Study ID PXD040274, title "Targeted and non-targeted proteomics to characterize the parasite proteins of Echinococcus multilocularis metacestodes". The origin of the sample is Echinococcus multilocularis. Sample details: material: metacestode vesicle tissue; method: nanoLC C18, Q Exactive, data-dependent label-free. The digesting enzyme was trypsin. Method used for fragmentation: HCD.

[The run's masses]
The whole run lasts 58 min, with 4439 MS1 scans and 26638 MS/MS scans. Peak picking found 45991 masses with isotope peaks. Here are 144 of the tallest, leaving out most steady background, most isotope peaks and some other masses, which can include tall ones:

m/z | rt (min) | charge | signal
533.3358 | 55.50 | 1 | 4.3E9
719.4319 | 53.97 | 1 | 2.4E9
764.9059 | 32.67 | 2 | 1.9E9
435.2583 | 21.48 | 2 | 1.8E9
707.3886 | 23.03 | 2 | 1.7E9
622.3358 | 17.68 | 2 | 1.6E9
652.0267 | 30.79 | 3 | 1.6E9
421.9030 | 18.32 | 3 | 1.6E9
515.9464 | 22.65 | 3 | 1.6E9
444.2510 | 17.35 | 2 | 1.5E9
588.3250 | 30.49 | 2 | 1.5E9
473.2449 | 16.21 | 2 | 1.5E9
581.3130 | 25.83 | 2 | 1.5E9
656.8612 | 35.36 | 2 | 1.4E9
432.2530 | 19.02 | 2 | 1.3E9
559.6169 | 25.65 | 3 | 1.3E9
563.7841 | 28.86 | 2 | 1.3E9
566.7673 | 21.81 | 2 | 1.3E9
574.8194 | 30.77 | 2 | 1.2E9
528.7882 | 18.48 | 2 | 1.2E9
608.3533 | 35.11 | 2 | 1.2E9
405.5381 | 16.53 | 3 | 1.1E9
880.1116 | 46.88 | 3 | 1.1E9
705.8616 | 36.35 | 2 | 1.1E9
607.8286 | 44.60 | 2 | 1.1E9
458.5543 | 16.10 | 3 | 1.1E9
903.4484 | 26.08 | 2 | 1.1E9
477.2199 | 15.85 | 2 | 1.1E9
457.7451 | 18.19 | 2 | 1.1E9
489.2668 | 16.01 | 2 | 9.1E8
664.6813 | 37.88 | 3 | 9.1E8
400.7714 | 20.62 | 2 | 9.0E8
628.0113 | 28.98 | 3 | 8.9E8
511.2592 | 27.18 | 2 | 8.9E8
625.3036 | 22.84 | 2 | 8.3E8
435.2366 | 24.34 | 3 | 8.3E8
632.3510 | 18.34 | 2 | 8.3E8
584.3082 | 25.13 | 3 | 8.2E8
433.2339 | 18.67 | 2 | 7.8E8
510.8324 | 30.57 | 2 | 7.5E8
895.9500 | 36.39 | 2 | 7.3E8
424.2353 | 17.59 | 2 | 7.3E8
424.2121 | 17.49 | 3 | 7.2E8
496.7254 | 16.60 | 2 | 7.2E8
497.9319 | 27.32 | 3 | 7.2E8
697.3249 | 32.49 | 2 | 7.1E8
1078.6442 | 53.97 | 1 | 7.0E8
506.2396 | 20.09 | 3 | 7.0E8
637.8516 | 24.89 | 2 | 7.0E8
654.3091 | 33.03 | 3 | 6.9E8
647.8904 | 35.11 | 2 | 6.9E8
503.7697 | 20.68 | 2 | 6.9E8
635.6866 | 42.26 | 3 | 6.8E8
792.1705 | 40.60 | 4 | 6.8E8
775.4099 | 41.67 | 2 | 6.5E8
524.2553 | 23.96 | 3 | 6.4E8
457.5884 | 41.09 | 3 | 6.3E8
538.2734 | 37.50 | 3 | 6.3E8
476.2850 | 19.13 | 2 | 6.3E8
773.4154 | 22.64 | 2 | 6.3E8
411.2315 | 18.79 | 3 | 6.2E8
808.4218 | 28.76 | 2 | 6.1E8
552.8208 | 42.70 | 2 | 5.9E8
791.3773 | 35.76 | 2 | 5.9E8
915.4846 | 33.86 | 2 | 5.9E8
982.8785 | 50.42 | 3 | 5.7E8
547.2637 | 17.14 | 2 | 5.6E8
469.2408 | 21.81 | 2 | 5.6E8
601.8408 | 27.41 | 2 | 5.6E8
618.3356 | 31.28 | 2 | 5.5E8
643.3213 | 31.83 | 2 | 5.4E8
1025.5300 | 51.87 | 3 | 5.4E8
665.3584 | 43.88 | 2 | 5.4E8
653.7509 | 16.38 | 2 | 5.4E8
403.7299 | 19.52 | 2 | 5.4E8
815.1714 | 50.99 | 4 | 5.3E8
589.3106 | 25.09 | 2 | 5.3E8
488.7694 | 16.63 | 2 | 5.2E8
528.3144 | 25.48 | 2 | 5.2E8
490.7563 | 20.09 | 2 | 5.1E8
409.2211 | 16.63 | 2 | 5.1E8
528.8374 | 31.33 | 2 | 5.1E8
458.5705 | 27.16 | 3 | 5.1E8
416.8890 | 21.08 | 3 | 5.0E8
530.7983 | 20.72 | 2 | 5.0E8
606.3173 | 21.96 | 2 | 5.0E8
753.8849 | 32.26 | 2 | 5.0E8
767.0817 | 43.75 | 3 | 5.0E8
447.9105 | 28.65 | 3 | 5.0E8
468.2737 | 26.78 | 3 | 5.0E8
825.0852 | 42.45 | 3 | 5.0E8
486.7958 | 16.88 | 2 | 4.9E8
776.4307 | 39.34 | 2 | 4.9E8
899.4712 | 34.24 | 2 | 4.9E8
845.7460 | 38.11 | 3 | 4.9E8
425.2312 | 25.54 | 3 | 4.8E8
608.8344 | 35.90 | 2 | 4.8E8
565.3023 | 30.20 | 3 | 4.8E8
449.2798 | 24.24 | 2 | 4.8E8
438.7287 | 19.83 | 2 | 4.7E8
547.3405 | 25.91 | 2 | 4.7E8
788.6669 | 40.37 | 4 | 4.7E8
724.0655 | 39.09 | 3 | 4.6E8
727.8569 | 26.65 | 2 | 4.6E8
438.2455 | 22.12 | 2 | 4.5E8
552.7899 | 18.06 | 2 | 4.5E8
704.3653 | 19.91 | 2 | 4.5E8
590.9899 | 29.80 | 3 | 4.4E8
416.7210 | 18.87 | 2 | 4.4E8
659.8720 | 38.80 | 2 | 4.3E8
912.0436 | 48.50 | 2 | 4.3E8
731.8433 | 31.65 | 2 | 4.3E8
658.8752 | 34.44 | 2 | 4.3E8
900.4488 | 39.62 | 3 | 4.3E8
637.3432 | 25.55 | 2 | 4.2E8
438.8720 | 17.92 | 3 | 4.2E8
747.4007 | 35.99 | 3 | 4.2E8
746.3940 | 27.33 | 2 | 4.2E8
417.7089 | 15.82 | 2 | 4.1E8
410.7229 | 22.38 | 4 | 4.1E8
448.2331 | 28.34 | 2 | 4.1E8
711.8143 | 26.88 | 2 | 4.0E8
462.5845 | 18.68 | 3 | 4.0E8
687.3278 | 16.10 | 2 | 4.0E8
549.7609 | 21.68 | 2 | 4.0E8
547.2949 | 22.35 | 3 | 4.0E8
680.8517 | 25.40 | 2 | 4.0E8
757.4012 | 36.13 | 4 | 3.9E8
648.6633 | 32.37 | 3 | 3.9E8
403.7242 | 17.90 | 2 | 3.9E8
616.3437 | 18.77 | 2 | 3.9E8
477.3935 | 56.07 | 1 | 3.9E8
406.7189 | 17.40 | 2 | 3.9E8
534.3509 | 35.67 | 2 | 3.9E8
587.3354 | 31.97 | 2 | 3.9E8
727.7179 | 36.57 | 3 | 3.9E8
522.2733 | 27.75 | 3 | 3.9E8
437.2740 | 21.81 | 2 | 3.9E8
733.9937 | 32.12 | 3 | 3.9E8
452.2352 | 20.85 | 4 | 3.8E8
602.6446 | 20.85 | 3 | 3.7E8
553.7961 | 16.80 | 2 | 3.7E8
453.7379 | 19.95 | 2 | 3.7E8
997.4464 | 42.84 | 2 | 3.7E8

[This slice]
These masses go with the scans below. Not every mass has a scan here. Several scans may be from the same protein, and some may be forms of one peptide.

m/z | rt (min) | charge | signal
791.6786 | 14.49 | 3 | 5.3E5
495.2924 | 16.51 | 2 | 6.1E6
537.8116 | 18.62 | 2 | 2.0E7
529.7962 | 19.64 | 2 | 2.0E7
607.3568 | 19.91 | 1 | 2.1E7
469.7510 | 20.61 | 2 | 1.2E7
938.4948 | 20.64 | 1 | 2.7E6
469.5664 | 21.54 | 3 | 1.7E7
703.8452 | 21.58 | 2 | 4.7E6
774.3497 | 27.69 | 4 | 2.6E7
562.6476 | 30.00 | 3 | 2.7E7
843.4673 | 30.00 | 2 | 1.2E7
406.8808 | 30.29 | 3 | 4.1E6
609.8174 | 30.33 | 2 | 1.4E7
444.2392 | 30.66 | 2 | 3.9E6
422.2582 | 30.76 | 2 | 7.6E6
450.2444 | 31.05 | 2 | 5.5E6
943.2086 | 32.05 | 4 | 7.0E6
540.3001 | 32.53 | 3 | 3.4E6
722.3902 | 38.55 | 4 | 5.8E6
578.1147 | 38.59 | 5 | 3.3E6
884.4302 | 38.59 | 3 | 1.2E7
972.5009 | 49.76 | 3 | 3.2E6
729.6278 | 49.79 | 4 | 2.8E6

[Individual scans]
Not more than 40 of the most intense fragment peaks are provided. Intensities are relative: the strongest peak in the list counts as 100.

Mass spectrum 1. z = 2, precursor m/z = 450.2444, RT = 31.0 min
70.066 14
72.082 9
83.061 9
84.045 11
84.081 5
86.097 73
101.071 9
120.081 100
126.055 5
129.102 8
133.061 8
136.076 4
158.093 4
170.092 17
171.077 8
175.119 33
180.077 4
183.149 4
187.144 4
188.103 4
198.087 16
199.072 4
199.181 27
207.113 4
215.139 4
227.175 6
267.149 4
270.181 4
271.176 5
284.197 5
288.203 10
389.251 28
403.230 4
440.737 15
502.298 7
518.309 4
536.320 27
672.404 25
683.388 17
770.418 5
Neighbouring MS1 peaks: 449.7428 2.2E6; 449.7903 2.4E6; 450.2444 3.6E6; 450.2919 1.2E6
Peptide call: QSFFTLR as its M+1 isotope (confidence 99%)
Protein: FERM domain containing protein 3 (EmuJ_000890800, A0A068YG04)
Matched peaks: 84.045 = Imm-Q-NH3 | 86.097 = Imm-L/I | 101.071 = a1 | 120.081 = Imm-F | 158.093 = y1-NH3 | 175.119 = y1 | 187.144 = internal-TL-CO | 188.103 = a2 | 198.087 = b2-H2O | 199.072 = b2-NH3 | 215.139 = internal-TL | 271.176 = y2-NH3 | 288.203 = y2 | 389.251 = y3 | 440.737 = parent-H2O²⁺ | 518.309 = y4-H2O | 536.320 = y4 | 683.388 = y5 | 770.418 = y6

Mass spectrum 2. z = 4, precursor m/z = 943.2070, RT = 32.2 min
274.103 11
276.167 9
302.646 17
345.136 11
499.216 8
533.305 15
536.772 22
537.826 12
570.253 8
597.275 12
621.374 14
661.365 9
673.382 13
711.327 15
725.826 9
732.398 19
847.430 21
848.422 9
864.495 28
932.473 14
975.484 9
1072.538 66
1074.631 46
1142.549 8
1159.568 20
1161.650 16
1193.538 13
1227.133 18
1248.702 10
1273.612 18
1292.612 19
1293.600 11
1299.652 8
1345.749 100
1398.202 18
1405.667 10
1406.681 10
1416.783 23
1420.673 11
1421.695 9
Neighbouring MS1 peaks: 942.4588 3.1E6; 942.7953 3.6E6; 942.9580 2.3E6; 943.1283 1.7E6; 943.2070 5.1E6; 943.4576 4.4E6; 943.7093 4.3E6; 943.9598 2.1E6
Peptide call: TAATGDANANSPTGSPHQEDQSSKAPSSPLGSVYLGLR as its M+1 isotope (confidence 80%) or TAATGDANAN(deam)SPTGSPHQEDQSSKAPSSPLGSVYLGLR (confidence 5%) or TAATGDAN(deam)ANSPTGSPHQEDQSSKAPSSPLGSVYLGLR (confidence 5%)
Either deamidation, or the instrument picked a heavier isotope.
Protein: FERM domain containing protein 3 (EmuJ_000890800, A0A068YG04)
Matched peaks (top candidate): 274.103 = internal-TGD | 499.216 = b6-H2O | 537.826 = y10²⁺ | 570.253 = b7-H2O | 621.374 = y5 | 673.382 = y13²⁺ | 847.430 = y24³⁺ | 864.495 = y8 | 932.473 = y27³⁺ | 1074.631 = y10 | 1161.650 = y11 | 1227.133 = y23²⁺ | 1248.702 = y12 | 1345.749 = y13 | 1398.202 = y27²⁺ | 1416.783 = y14

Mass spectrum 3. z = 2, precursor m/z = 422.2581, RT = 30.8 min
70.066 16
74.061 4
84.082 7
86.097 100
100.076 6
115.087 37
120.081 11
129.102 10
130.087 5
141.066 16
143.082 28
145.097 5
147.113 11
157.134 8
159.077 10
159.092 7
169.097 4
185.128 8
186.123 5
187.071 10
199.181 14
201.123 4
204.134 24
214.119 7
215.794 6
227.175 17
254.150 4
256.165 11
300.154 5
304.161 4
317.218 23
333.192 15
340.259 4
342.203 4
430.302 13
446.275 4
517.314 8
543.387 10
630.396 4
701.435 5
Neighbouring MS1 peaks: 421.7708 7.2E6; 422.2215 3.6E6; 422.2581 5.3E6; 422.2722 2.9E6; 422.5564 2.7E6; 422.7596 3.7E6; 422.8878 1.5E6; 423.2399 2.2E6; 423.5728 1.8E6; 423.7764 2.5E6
Peptide call: AAALALWK (confidence 99%)
Protein: FERM domain containing protein 3 (EmuJ_000890800, A0A068YG04)
Matched peaks: 84.082 = Imm-K-NH3 | 86.097 = Imm-L/I | 115.087 = a2 | 129.102 = y1-H2O | 130.087 = y1-NH3 | 143.082 = b2 | 147.113 = y1 | 157.134 = internal-AL-CO | 159.092 = Imm-W | 185.128 = internal-AL | 186.123 = a3 | 214.119 = b3 | 256.165 = internal-AAL | 333.192 = y2 | 446.275 = y3 | 517.314 = y4 | 630.396 = y5 | 701.435 = y6
Another precursor seems to contribute: ADILILGK, charge 2, m/z 421.77; its peaks: 187.071 = b2 | 204.134 = y2 | 300.154 = b3 | 317.218 = y3 | 430.302 = y4 | 543.387 = y5

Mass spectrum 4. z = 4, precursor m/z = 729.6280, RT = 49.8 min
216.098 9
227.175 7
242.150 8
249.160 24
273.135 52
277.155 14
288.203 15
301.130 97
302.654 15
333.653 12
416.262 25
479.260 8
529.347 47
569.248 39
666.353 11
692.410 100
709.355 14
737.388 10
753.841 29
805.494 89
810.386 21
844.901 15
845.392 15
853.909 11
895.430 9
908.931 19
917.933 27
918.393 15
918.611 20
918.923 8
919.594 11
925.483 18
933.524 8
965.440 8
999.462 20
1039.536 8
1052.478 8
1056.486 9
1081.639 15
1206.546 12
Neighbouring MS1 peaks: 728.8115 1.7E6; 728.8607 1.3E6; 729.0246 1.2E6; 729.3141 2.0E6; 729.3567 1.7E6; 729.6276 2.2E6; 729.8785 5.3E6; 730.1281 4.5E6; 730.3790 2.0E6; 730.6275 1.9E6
Peptide call: HYPGNPIADFHQEISQYLLYLQIR (confidence 99%)
Protein: FERM domain containing protein 3 (EmuJ_000890800, A0A068YG04)
Matched peaks: 216.098 = internal-SQ | 227.175 = internal-LL | 242.150 = internal-LQ | 249.160 = internal-YL-CO | 273.135 = a2 | 277.155 = internal-YL | 288.203 = y2 | 301.130 = b2 | 333.653 = b6²⁺ | 416.262 = y3 | 479.260 = internal-PGNPI | 529.347 = y4 | 569.248 = b5 | 692.410 = y5 | 753.841 = b13²⁺ | 805.494 = y6 | 810.386 = b14²⁺ | 844.901 = b15-H2O²⁺ | 845.392 = b15-NH3²⁺ | 908.931 = b16-H2O²⁺ | 917.933 = b16²⁺ | 965.440 = b9 | 999.462 = b17²⁺ | 1081.639 = y8

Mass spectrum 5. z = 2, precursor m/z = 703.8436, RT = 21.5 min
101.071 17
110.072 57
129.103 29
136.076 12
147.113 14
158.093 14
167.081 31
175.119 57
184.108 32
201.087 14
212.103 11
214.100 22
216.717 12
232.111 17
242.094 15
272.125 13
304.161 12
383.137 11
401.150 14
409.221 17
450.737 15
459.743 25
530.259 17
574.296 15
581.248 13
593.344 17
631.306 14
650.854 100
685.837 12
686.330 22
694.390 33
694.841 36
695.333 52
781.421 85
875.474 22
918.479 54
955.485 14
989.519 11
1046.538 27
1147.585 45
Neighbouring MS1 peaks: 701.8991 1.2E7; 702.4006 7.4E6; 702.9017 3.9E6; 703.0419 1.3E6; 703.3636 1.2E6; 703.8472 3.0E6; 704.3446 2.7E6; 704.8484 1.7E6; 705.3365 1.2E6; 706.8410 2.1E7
Peptide call: QMTGAHSTALSFR (confidence 99%)
Protein: FERM domain containing protein 3 (EmuJ_000890800, A0A068YG04)
Matched peaks: 101.071 = a1 | 110.072 = Imm-H | 158.093 = y1-NH3 | 175.119 = y1 | 232.111 = a2 | 242.094 = b2-H2O | 401.150 = b4-NH3 | 409.221 = y3 | 450.737 = y8-H2O²⁺ | 459.743 = y8²⁺ | 574.296 = y11²⁺ | 593.344 = y5 | 631.306 = y12-NH3²⁺ | 694.390 = y6 | 694.841 = parent-H2O²⁺ | 695.333 = parent-NH3²⁺ | 781.421 = y7 | 918.479 = y8 | 989.519 = y9 | 1046.538 = y10 | 1147.585 = y11

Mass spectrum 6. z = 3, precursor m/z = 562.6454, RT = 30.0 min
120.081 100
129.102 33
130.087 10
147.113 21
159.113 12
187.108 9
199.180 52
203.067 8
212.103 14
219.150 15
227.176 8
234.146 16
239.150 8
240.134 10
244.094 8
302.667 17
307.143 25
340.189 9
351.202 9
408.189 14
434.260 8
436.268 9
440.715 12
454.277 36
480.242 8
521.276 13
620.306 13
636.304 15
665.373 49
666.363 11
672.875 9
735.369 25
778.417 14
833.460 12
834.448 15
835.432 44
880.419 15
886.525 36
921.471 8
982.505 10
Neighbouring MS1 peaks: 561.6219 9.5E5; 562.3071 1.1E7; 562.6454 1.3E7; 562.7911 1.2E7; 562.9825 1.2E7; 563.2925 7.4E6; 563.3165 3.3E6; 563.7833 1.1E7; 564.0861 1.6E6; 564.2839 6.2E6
Peptide call: LLDSDQKPLEISISK (confidence 90%)
Protein: FERM domain containing protein 3 (EmuJ_000890800, A0A068YG04)
Matched peaks: 129.102 = y1-H2O | 130.087 = y1-NH3 | 147.113 = y1 | 199.180 = a2 | 227.176 = b2 | 234.146 = y2 | 340.189 = internal-PLE | 434.260 = y4 | 672.875 = y12²⁺ | 778.417 = y14-NH3²⁺ | 886.525 = y8

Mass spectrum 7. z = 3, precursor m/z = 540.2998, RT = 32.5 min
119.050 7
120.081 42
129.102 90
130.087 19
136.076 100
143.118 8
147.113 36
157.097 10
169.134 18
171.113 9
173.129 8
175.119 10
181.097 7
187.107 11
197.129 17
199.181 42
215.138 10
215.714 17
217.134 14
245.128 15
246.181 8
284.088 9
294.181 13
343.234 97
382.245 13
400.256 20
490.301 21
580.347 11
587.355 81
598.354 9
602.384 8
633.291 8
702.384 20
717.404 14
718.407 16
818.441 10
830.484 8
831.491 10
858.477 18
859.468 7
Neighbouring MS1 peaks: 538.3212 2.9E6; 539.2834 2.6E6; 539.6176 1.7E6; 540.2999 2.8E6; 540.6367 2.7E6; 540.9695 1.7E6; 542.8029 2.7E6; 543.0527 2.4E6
Peptide call: ASKLPTYGVDPFPVK (confidence 99%)
Protein: FERM domain containing protein 3 (EmuJ_000890800, A0A068YG04)
Matched peaks: 120.081 = Imm-F | 129.102 = y1-H2O | 130.087 = y1-NH3 | 136.076 = Imm-Y | 147.113 = y1 | 157.097 = internal-GV | 169.134 = internal-PV-CO | 197.129 = internal-PV | 217.134 = internal-PF-CO | 245.128 = internal-PF | 246.181 = y2 | 294.181 = y5²⁺ | 343.234 = y3 | 382.245 = b4-H2O | 400.256 = b4 | 490.301 = y4 | 580.347 = b6-H2O | 587.355 = y5 | 598.354 = b6 | 633.291 = internal-PTYGVD | 702.384 = y6 | 818.441 = b8 | 858.477 = y8

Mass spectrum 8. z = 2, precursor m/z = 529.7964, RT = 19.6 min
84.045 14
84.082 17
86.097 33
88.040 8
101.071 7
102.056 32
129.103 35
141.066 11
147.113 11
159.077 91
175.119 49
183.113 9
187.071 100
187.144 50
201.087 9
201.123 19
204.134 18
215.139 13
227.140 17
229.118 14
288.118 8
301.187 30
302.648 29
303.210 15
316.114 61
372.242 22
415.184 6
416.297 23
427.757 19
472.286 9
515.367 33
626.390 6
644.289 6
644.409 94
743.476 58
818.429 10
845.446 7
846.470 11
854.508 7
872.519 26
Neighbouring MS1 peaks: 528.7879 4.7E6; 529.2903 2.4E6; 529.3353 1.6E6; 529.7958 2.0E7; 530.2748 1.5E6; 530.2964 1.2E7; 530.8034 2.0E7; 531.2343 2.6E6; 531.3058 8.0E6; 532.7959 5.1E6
Peptide call: DAEVEVLKR (confidence 99%)
Protein: FERM domain containing protein 3 (EmuJ_000890800, A0A068YG04)
Matched peaks: 84.045 = Imm-E-H2O | 84.082 = Imm-K-NH3 | 86.097 = Imm-L/I | 88.040 = a1 | 102.056 = Imm-E | 159.077 = a2 | 175.119 = y1 | 187.071 = b2 | 201.087 = internal-AE | 201.123 = internal-EV-CO | 229.118 = internal-EV | 288.118 = a3 | 303.210 = y2 | 316.114 = b3 | 372.242 = y6²⁺ | 415.184 = b4 | 416.297 = y3 | 427.757 = y7-H2O²⁺ | 472.286 = y8²⁺ | 515.367 = y4 | 644.409 = y5 | 743.476 = y6 | 854.508 = y7-H2O | 872.519 = y7

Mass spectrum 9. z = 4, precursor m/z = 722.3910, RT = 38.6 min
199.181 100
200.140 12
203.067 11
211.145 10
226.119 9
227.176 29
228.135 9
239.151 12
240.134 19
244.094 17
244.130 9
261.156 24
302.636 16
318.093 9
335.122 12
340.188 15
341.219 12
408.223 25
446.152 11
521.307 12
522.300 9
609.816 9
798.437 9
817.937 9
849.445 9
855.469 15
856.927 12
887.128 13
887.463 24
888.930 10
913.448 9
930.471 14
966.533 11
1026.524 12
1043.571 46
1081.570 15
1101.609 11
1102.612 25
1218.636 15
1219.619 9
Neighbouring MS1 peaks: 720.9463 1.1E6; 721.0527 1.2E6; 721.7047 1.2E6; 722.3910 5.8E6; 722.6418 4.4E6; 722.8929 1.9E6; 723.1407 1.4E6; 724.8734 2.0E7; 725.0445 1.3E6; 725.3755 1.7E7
Peptide call: LLDSDQKPLEISISKHDFGQILFNK as its M+1 isotope (confidence 90%)
Protein: FERM domain containing protein 3 (EmuJ_000890800, A0A068YG04)
Matched peaks: 199.181 = a2 | 203.067 = internal-DS | 211.145 = internal-PL | 227.176 = b2 | 244.094 = internal-DQ | 244.130 = y2-NH3 | 261.156 = y2 | 318.093 = internal-DSD | 340.188 = internal-PLE | 408.223 = y3 | 446.152 = internal-DSDQ | 521.307 = y4 | 609.816 = y10²⁺ | 887.128 = y23³⁺ | 887.463 = y23³⁺ iso1 | 966.533 = y8 | 1043.571 = y18²⁺ | 1081.570 = y9 | 1218.636 = y10

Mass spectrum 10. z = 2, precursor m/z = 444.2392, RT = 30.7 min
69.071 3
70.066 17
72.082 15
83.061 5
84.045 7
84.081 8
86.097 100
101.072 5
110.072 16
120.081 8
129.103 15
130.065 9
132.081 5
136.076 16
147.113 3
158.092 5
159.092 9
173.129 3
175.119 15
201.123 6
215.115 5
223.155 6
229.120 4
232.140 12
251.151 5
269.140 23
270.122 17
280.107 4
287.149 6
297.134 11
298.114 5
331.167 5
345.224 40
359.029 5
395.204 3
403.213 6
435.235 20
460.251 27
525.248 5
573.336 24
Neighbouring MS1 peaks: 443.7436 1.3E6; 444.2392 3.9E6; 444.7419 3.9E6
Peptide call: QWLDLGR (confidence 99%)
Protein: FERM domain containing protein 3 (EmuJ_000890800, A0A068YG04)
Matched peaks: 84.045 = Imm-Q-NH3 | 86.097 = Imm-L/I | 101.072 = a1 | 158.092 = y1-NH3 | 159.092 = Imm-W | 175.119 = y1 | 201.123 = internal-LD-CO | 215.115 = y2-NH3 | 229.120 = internal-LD | 232.140 = y2 | 287.149 = a2 | 297.134 = b2-H2O | 345.224 = y3 | 435.235 = parent-H2O²⁺ | 460.251 = y4 | 525.248 = b4-H2O | 573.336 = y5

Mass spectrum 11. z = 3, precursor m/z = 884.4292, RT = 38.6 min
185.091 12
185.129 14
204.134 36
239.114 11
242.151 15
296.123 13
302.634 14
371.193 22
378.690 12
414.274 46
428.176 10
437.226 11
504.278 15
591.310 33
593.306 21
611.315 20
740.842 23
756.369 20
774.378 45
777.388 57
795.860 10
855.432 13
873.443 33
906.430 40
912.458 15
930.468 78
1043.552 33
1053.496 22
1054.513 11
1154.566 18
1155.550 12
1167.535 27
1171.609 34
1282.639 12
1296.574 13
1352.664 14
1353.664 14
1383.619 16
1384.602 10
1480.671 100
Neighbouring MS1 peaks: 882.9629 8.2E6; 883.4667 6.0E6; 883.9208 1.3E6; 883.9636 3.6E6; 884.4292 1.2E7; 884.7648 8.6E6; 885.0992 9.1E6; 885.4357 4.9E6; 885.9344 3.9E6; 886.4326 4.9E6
Peptide call: HTGLTTYVGLQPSENFEWSSIER (confidence 99%)
Protein: FERM domain containing protein 3 (EmuJ_000890800, A0A068YG04)
Matched peaks: 185.091 = internal-PS | 239.114 = b2 | 242.151 = internal-LQ | 378.690 = b7-H2O²⁺ | 428.176 = internal-PSEN | 437.226 = b8²⁺ | 504.278 = y4 | 591.310 = y5 | 593.306 = b6-H2O | 611.315 = b6 | 740.842 = y12²⁺ | 756.369 = b7-H2O | 774.378 = b7 | 777.388 = y6 | 795.860 = y13-H2O²⁺ | 855.432 = b8-H2O | 873.443 = b8 | 906.430 = y7 | 912.458 = b9-H2O | 930.468 = b9 | 1043.552 = b10 | 1053.496 = y8 | 1167.535 = y9 | 1171.609 = b11 | 1296.574 = y10 | 1383.619 = y11 | 1480.671 = y12

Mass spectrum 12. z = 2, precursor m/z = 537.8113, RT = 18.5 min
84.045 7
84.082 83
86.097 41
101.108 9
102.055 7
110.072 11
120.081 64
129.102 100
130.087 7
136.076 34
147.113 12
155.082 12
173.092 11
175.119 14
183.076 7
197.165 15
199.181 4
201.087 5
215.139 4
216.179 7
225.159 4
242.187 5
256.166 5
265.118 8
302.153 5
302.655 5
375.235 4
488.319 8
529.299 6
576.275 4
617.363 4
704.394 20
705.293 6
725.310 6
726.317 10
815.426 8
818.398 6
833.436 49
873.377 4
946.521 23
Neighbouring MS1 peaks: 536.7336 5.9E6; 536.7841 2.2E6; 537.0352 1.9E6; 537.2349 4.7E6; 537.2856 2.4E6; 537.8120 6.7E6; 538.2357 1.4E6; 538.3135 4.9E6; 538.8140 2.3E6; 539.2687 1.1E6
Peptide call: KIESEIISR (confidence 99%)
Protein: FERM domain containing protein 3 (EmuJ_000890800, A0A068YG04)
Matched peaks: 84.045 = Imm-E-H2O | 84.082 = Imm-K-NH3 | 86.097 = Imm-L/I | 101.108 = a1 | 102.055 = Imm-E | 175.119 = y1 | 225.159 = b2-NH3 | 242.187 = b2 | 375.235 = y3 | 488.319 = y4 | 529.299 = parent-NH3²⁺ | 617.363 = y5 | 704.394 = y6 | 815.426 = y7-H2O | 833.436 = y7 | 946.521 = y8

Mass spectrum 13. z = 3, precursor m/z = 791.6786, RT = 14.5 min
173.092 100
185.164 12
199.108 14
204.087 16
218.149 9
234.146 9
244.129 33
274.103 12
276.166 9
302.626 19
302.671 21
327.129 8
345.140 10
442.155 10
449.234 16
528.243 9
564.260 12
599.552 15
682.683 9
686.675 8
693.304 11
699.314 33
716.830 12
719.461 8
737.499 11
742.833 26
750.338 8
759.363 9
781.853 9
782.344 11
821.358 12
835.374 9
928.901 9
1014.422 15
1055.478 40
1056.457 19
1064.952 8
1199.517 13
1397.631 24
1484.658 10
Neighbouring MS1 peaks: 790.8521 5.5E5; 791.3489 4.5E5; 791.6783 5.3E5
Peptide call: TAATGDAN(deam)ANSPTGSPHQEDQSSK as its M+1 isotope (confidence 80%) or TAATGDANAN(deam)SPTGSPHQEDQSSK as its M+1 isotope (confidence 10%)
Protein: FERM domain containing protein 3 (EmuJ_000890800, A0A068YG04)
Matched peaks (top candidate): 173.092 = b2 | 199.108 = internal-PT | 234.146 = y2 | 244.129 = b3 | 274.103 = internal-TGD | 345.140 = internal-ATGD | 449.234 = y4 | 528.243 = y9²⁺ | 564.260 = y5 | 693.304 = y6 | 699.314 = y13²⁺ | 742.833 = y14²⁺ | 821.358 = y7 | 835.374 = y16²⁺ | 1014.422 = y20²⁺ | 1055.478 = y9 | 1056.457 = y21-NH3²⁺ | 1064.952 = y21²⁺ | 1199.517 = y11 | 1397.631 = y13 | 1484.658 = y14

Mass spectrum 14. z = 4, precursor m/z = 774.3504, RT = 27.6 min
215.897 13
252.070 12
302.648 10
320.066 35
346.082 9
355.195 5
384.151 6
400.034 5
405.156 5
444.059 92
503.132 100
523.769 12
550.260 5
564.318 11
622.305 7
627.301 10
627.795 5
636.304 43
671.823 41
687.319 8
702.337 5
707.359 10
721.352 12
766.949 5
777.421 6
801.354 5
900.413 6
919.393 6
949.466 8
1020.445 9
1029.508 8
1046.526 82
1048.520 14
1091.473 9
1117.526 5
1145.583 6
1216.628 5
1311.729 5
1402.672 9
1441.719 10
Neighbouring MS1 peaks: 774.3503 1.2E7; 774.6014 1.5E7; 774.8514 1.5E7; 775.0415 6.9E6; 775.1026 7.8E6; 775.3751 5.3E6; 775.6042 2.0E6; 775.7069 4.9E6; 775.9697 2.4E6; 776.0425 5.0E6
Peptide call: no peptide assigned

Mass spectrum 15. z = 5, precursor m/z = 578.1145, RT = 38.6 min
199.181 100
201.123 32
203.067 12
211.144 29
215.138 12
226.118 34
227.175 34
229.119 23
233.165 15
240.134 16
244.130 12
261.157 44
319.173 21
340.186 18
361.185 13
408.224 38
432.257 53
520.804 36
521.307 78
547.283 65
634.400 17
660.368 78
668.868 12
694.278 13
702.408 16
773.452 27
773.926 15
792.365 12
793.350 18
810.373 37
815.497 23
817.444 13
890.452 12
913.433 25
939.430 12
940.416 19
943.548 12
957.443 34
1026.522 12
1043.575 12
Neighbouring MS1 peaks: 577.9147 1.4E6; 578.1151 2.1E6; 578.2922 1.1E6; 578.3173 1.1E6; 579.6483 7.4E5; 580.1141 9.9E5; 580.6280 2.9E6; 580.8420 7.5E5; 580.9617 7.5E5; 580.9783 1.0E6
Peptide call: LLDSDQKPLEISISKHDFGQILFNK as its M+1 isotope (confidence 90%)
Protein: FERM domain containing protein 3 (EmuJ_000890800, A0A068YG04)
Matched peaks: 199.181 = a2 | 227.175 = b2 | 244.130 = y2-NH3 | 261.157 = y2 | 340.186 = internal-PLE | 408.224 = y3 | 521.307 = y4 | 634.400 = y5 | 773.926 = y13²⁺ | 817.444 = y14²⁺ | 1043.575 = y18²⁺

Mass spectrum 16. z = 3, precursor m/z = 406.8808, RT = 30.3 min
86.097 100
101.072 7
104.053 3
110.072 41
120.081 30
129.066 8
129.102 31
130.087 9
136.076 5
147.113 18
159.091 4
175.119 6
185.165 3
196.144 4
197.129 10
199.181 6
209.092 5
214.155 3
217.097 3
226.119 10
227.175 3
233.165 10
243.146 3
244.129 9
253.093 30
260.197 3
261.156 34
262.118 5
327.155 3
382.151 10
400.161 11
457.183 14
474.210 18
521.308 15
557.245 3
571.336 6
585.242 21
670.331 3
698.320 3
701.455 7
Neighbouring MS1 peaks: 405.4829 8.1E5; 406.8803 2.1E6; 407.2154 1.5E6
Peptide call: HDFGQILFNK (confidence 99%)
Protein: FERM domain containing protein 3 (EmuJ_000890800, A0A068YG04)
Matched peaks: 86.097 = Imm-L/I | 101.072 = Imm-Q | 110.072 = Imm-H | 120.081 = Imm-F | 129.102 = y1-H2O | 130.087 = y1-NH3 | 147.113 = y1 | 199.181 = internal-IL-CO | 227.175 = internal-IL | 243.146 = y2-H2O | 244.129 = y2-NH3 | 253.093 = b2 | 261.156 = y2 | 262.118 = internal-FN | 382.151 = b3-H2O | 400.161 = b3 | 457.183 = b4 | 521.308 = y4 | 557.245 = a5 | 585.242 = b5 | 670.331 = a6 | 698.320 = b6

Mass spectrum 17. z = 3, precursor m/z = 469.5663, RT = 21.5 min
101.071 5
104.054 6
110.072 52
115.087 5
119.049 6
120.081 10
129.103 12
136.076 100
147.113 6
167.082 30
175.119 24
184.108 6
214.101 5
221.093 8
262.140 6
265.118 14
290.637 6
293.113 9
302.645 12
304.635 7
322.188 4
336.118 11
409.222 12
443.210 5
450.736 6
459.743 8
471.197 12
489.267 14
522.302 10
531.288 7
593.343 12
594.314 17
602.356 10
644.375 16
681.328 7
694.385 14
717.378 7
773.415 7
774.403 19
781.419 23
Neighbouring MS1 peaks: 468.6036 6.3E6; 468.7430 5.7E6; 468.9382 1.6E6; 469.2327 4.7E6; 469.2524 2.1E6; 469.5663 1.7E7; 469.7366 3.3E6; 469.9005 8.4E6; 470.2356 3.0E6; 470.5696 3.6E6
The same neutral mass as scan 5, at another charge and at about the same time. Shared peaks include scan 5's y1, y3, y5, y6, y7 and y8²⁺.
Peptide call: QMTGAHSTALSFR (confidence 99%)
Protein: FERM domain containing protein 3 (EmuJ_000890800, A0A068YG04)
Matched peaks: 101.071 = a1 | 104.054 = Imm-M | 110.072 = Imm-H | 120.081 = Imm-F | 175.119 = y1 | 304.635 = b6-H2O²⁺ | 322.188 = y2 | 409.222 = y3 | 450.736 = y8-H2O²⁺ | 459.743 = y8²⁺ | 471.197 = b5-H2O | 522.302 = y4 | 593.343 = y5 | 694.385 = y6 | 781.419 = y7

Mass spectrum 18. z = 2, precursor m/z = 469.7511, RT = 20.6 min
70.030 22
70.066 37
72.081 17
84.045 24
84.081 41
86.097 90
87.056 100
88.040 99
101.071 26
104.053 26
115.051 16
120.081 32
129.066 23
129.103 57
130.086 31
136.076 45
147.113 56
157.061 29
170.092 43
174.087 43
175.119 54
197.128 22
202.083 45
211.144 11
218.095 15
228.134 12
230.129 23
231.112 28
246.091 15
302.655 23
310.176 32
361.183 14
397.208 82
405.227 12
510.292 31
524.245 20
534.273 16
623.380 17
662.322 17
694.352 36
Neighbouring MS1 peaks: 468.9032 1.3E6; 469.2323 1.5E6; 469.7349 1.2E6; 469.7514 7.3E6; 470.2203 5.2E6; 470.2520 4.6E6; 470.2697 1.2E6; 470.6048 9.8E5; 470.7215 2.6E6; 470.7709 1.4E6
Peptide call: NSNLISYK (confidence 99%)
Protein: FERM domain containing protein 3 (EmuJ_000890800, A0A068YG04)
Matched peaks: 84.081 = Imm-K-NH3 | 86.097 = Imm-L/I | 87.056 = a1 | 129.103 = y1-H2O | 130.086 = y1-NH3 | 136.076 = Imm-Y | 147.113 = y1 | 174.087 = a2 | 202.083 = b2 | 228.134 = internal-NL | 310.176 = y2 | 397.208 = y3 | 510.292 = y4 | 623.380 = y5

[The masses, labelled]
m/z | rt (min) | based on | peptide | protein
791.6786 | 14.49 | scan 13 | TAATGDAN(deam)ANSPTGSPHQEDQSSK as its M+1 isotope (uncertain) | FERM domain containing protein 3 (A0A068YG04)
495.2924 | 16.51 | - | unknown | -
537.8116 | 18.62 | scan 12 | KIESEIISR | FERM domain containing protein 3 (A0A068YG04)
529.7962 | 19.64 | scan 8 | DAEVEVLKR | FERM domain containing protein 3 (A0A068YG04)
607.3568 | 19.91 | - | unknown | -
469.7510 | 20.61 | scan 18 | NSNLISYK | FERM domain containing protein 3 (A0A068YG04)
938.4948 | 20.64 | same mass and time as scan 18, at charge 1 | NSNLISYK | FERM domain containing protein 3 (A0A068YG04)
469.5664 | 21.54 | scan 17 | QMTGAHSTALSFR | FERM domain containing protein 3 (A0A068YG04)
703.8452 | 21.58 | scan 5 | QMTGAHSTALSFR | FERM domain containing protein 3 (A0A068YG04)
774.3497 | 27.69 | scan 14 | unknown | -
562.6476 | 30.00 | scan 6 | LLDSDQKPLEISISK | FERM domain containing protein 3 (A0A068YG04)
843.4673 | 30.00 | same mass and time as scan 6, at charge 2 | LLDSDQKPLEISISK | FERM domain containing protein 3 (A0A068YG04)
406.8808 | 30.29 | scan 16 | HDFGQILFNK | FERM domain containing protein 3 (A0A068YG04)
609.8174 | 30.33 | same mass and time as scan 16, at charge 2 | HDFGQILFNK | FERM domain containing protein 3 (A0A068YG04)
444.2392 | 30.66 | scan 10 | QWLDLGR | FERM domain containing protein 3 (A0A068YG04)
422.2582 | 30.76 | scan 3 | AAALALWK | FERM domain containing protein 3 (A0A068YG04)
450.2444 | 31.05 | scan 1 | QSFFTLR as its M+1 isotope | FERM domain containing protein 3 (A0A068YG04)
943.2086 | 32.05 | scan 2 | TAATGDANANSPTGSPHQEDQSSKAPSSPLGSVYLGLR as its M+1 isotope (uncertain) | FERM domain containing protein 3 (A0A068YG04)
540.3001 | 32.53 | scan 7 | ASKLPTYGVDPFPVK | FERM domain containing protein 3 (A0A068YG04)
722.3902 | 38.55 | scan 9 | LLDSDQKPLEISISKHDFGQILFNK as its M+1 isotope | FERM domain containing protein 3 (A0A068YG04)
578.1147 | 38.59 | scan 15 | LLDSDQKPLEISISKHDFGQILFNK as its M+1 isotope | FERM domain containing protein 3 (A0A068YG04)
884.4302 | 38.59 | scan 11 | HTGLTTYVGLQPSENFEWSSIER | FERM domain containing protein 3 (A0A068YG04)
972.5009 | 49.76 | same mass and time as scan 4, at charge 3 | HYPGNPIADFHQEISQYLLYLQIR | FERM domain containing protein 3 (A0A068YG04)
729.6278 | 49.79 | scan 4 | HYPGNPIADFHQEISQYLLYLQIR | FERM domain containing protein 3 (A0A068YG04)

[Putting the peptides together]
- Scans 1, 2, 3, 4, 5, 6, 7, 8, 9, 10, 11, 12, 13, 15, 16, 17 and 18: 15 peptides of FERM domain containing protein 3 (EmuJ_000890800, A0A068YG04). These scans cover residues 39-46, 49-73, 99-105, 110-122, 125-148, 213-221, 232-255, 274-334, 398-405 and 411-417 of its 760 residues.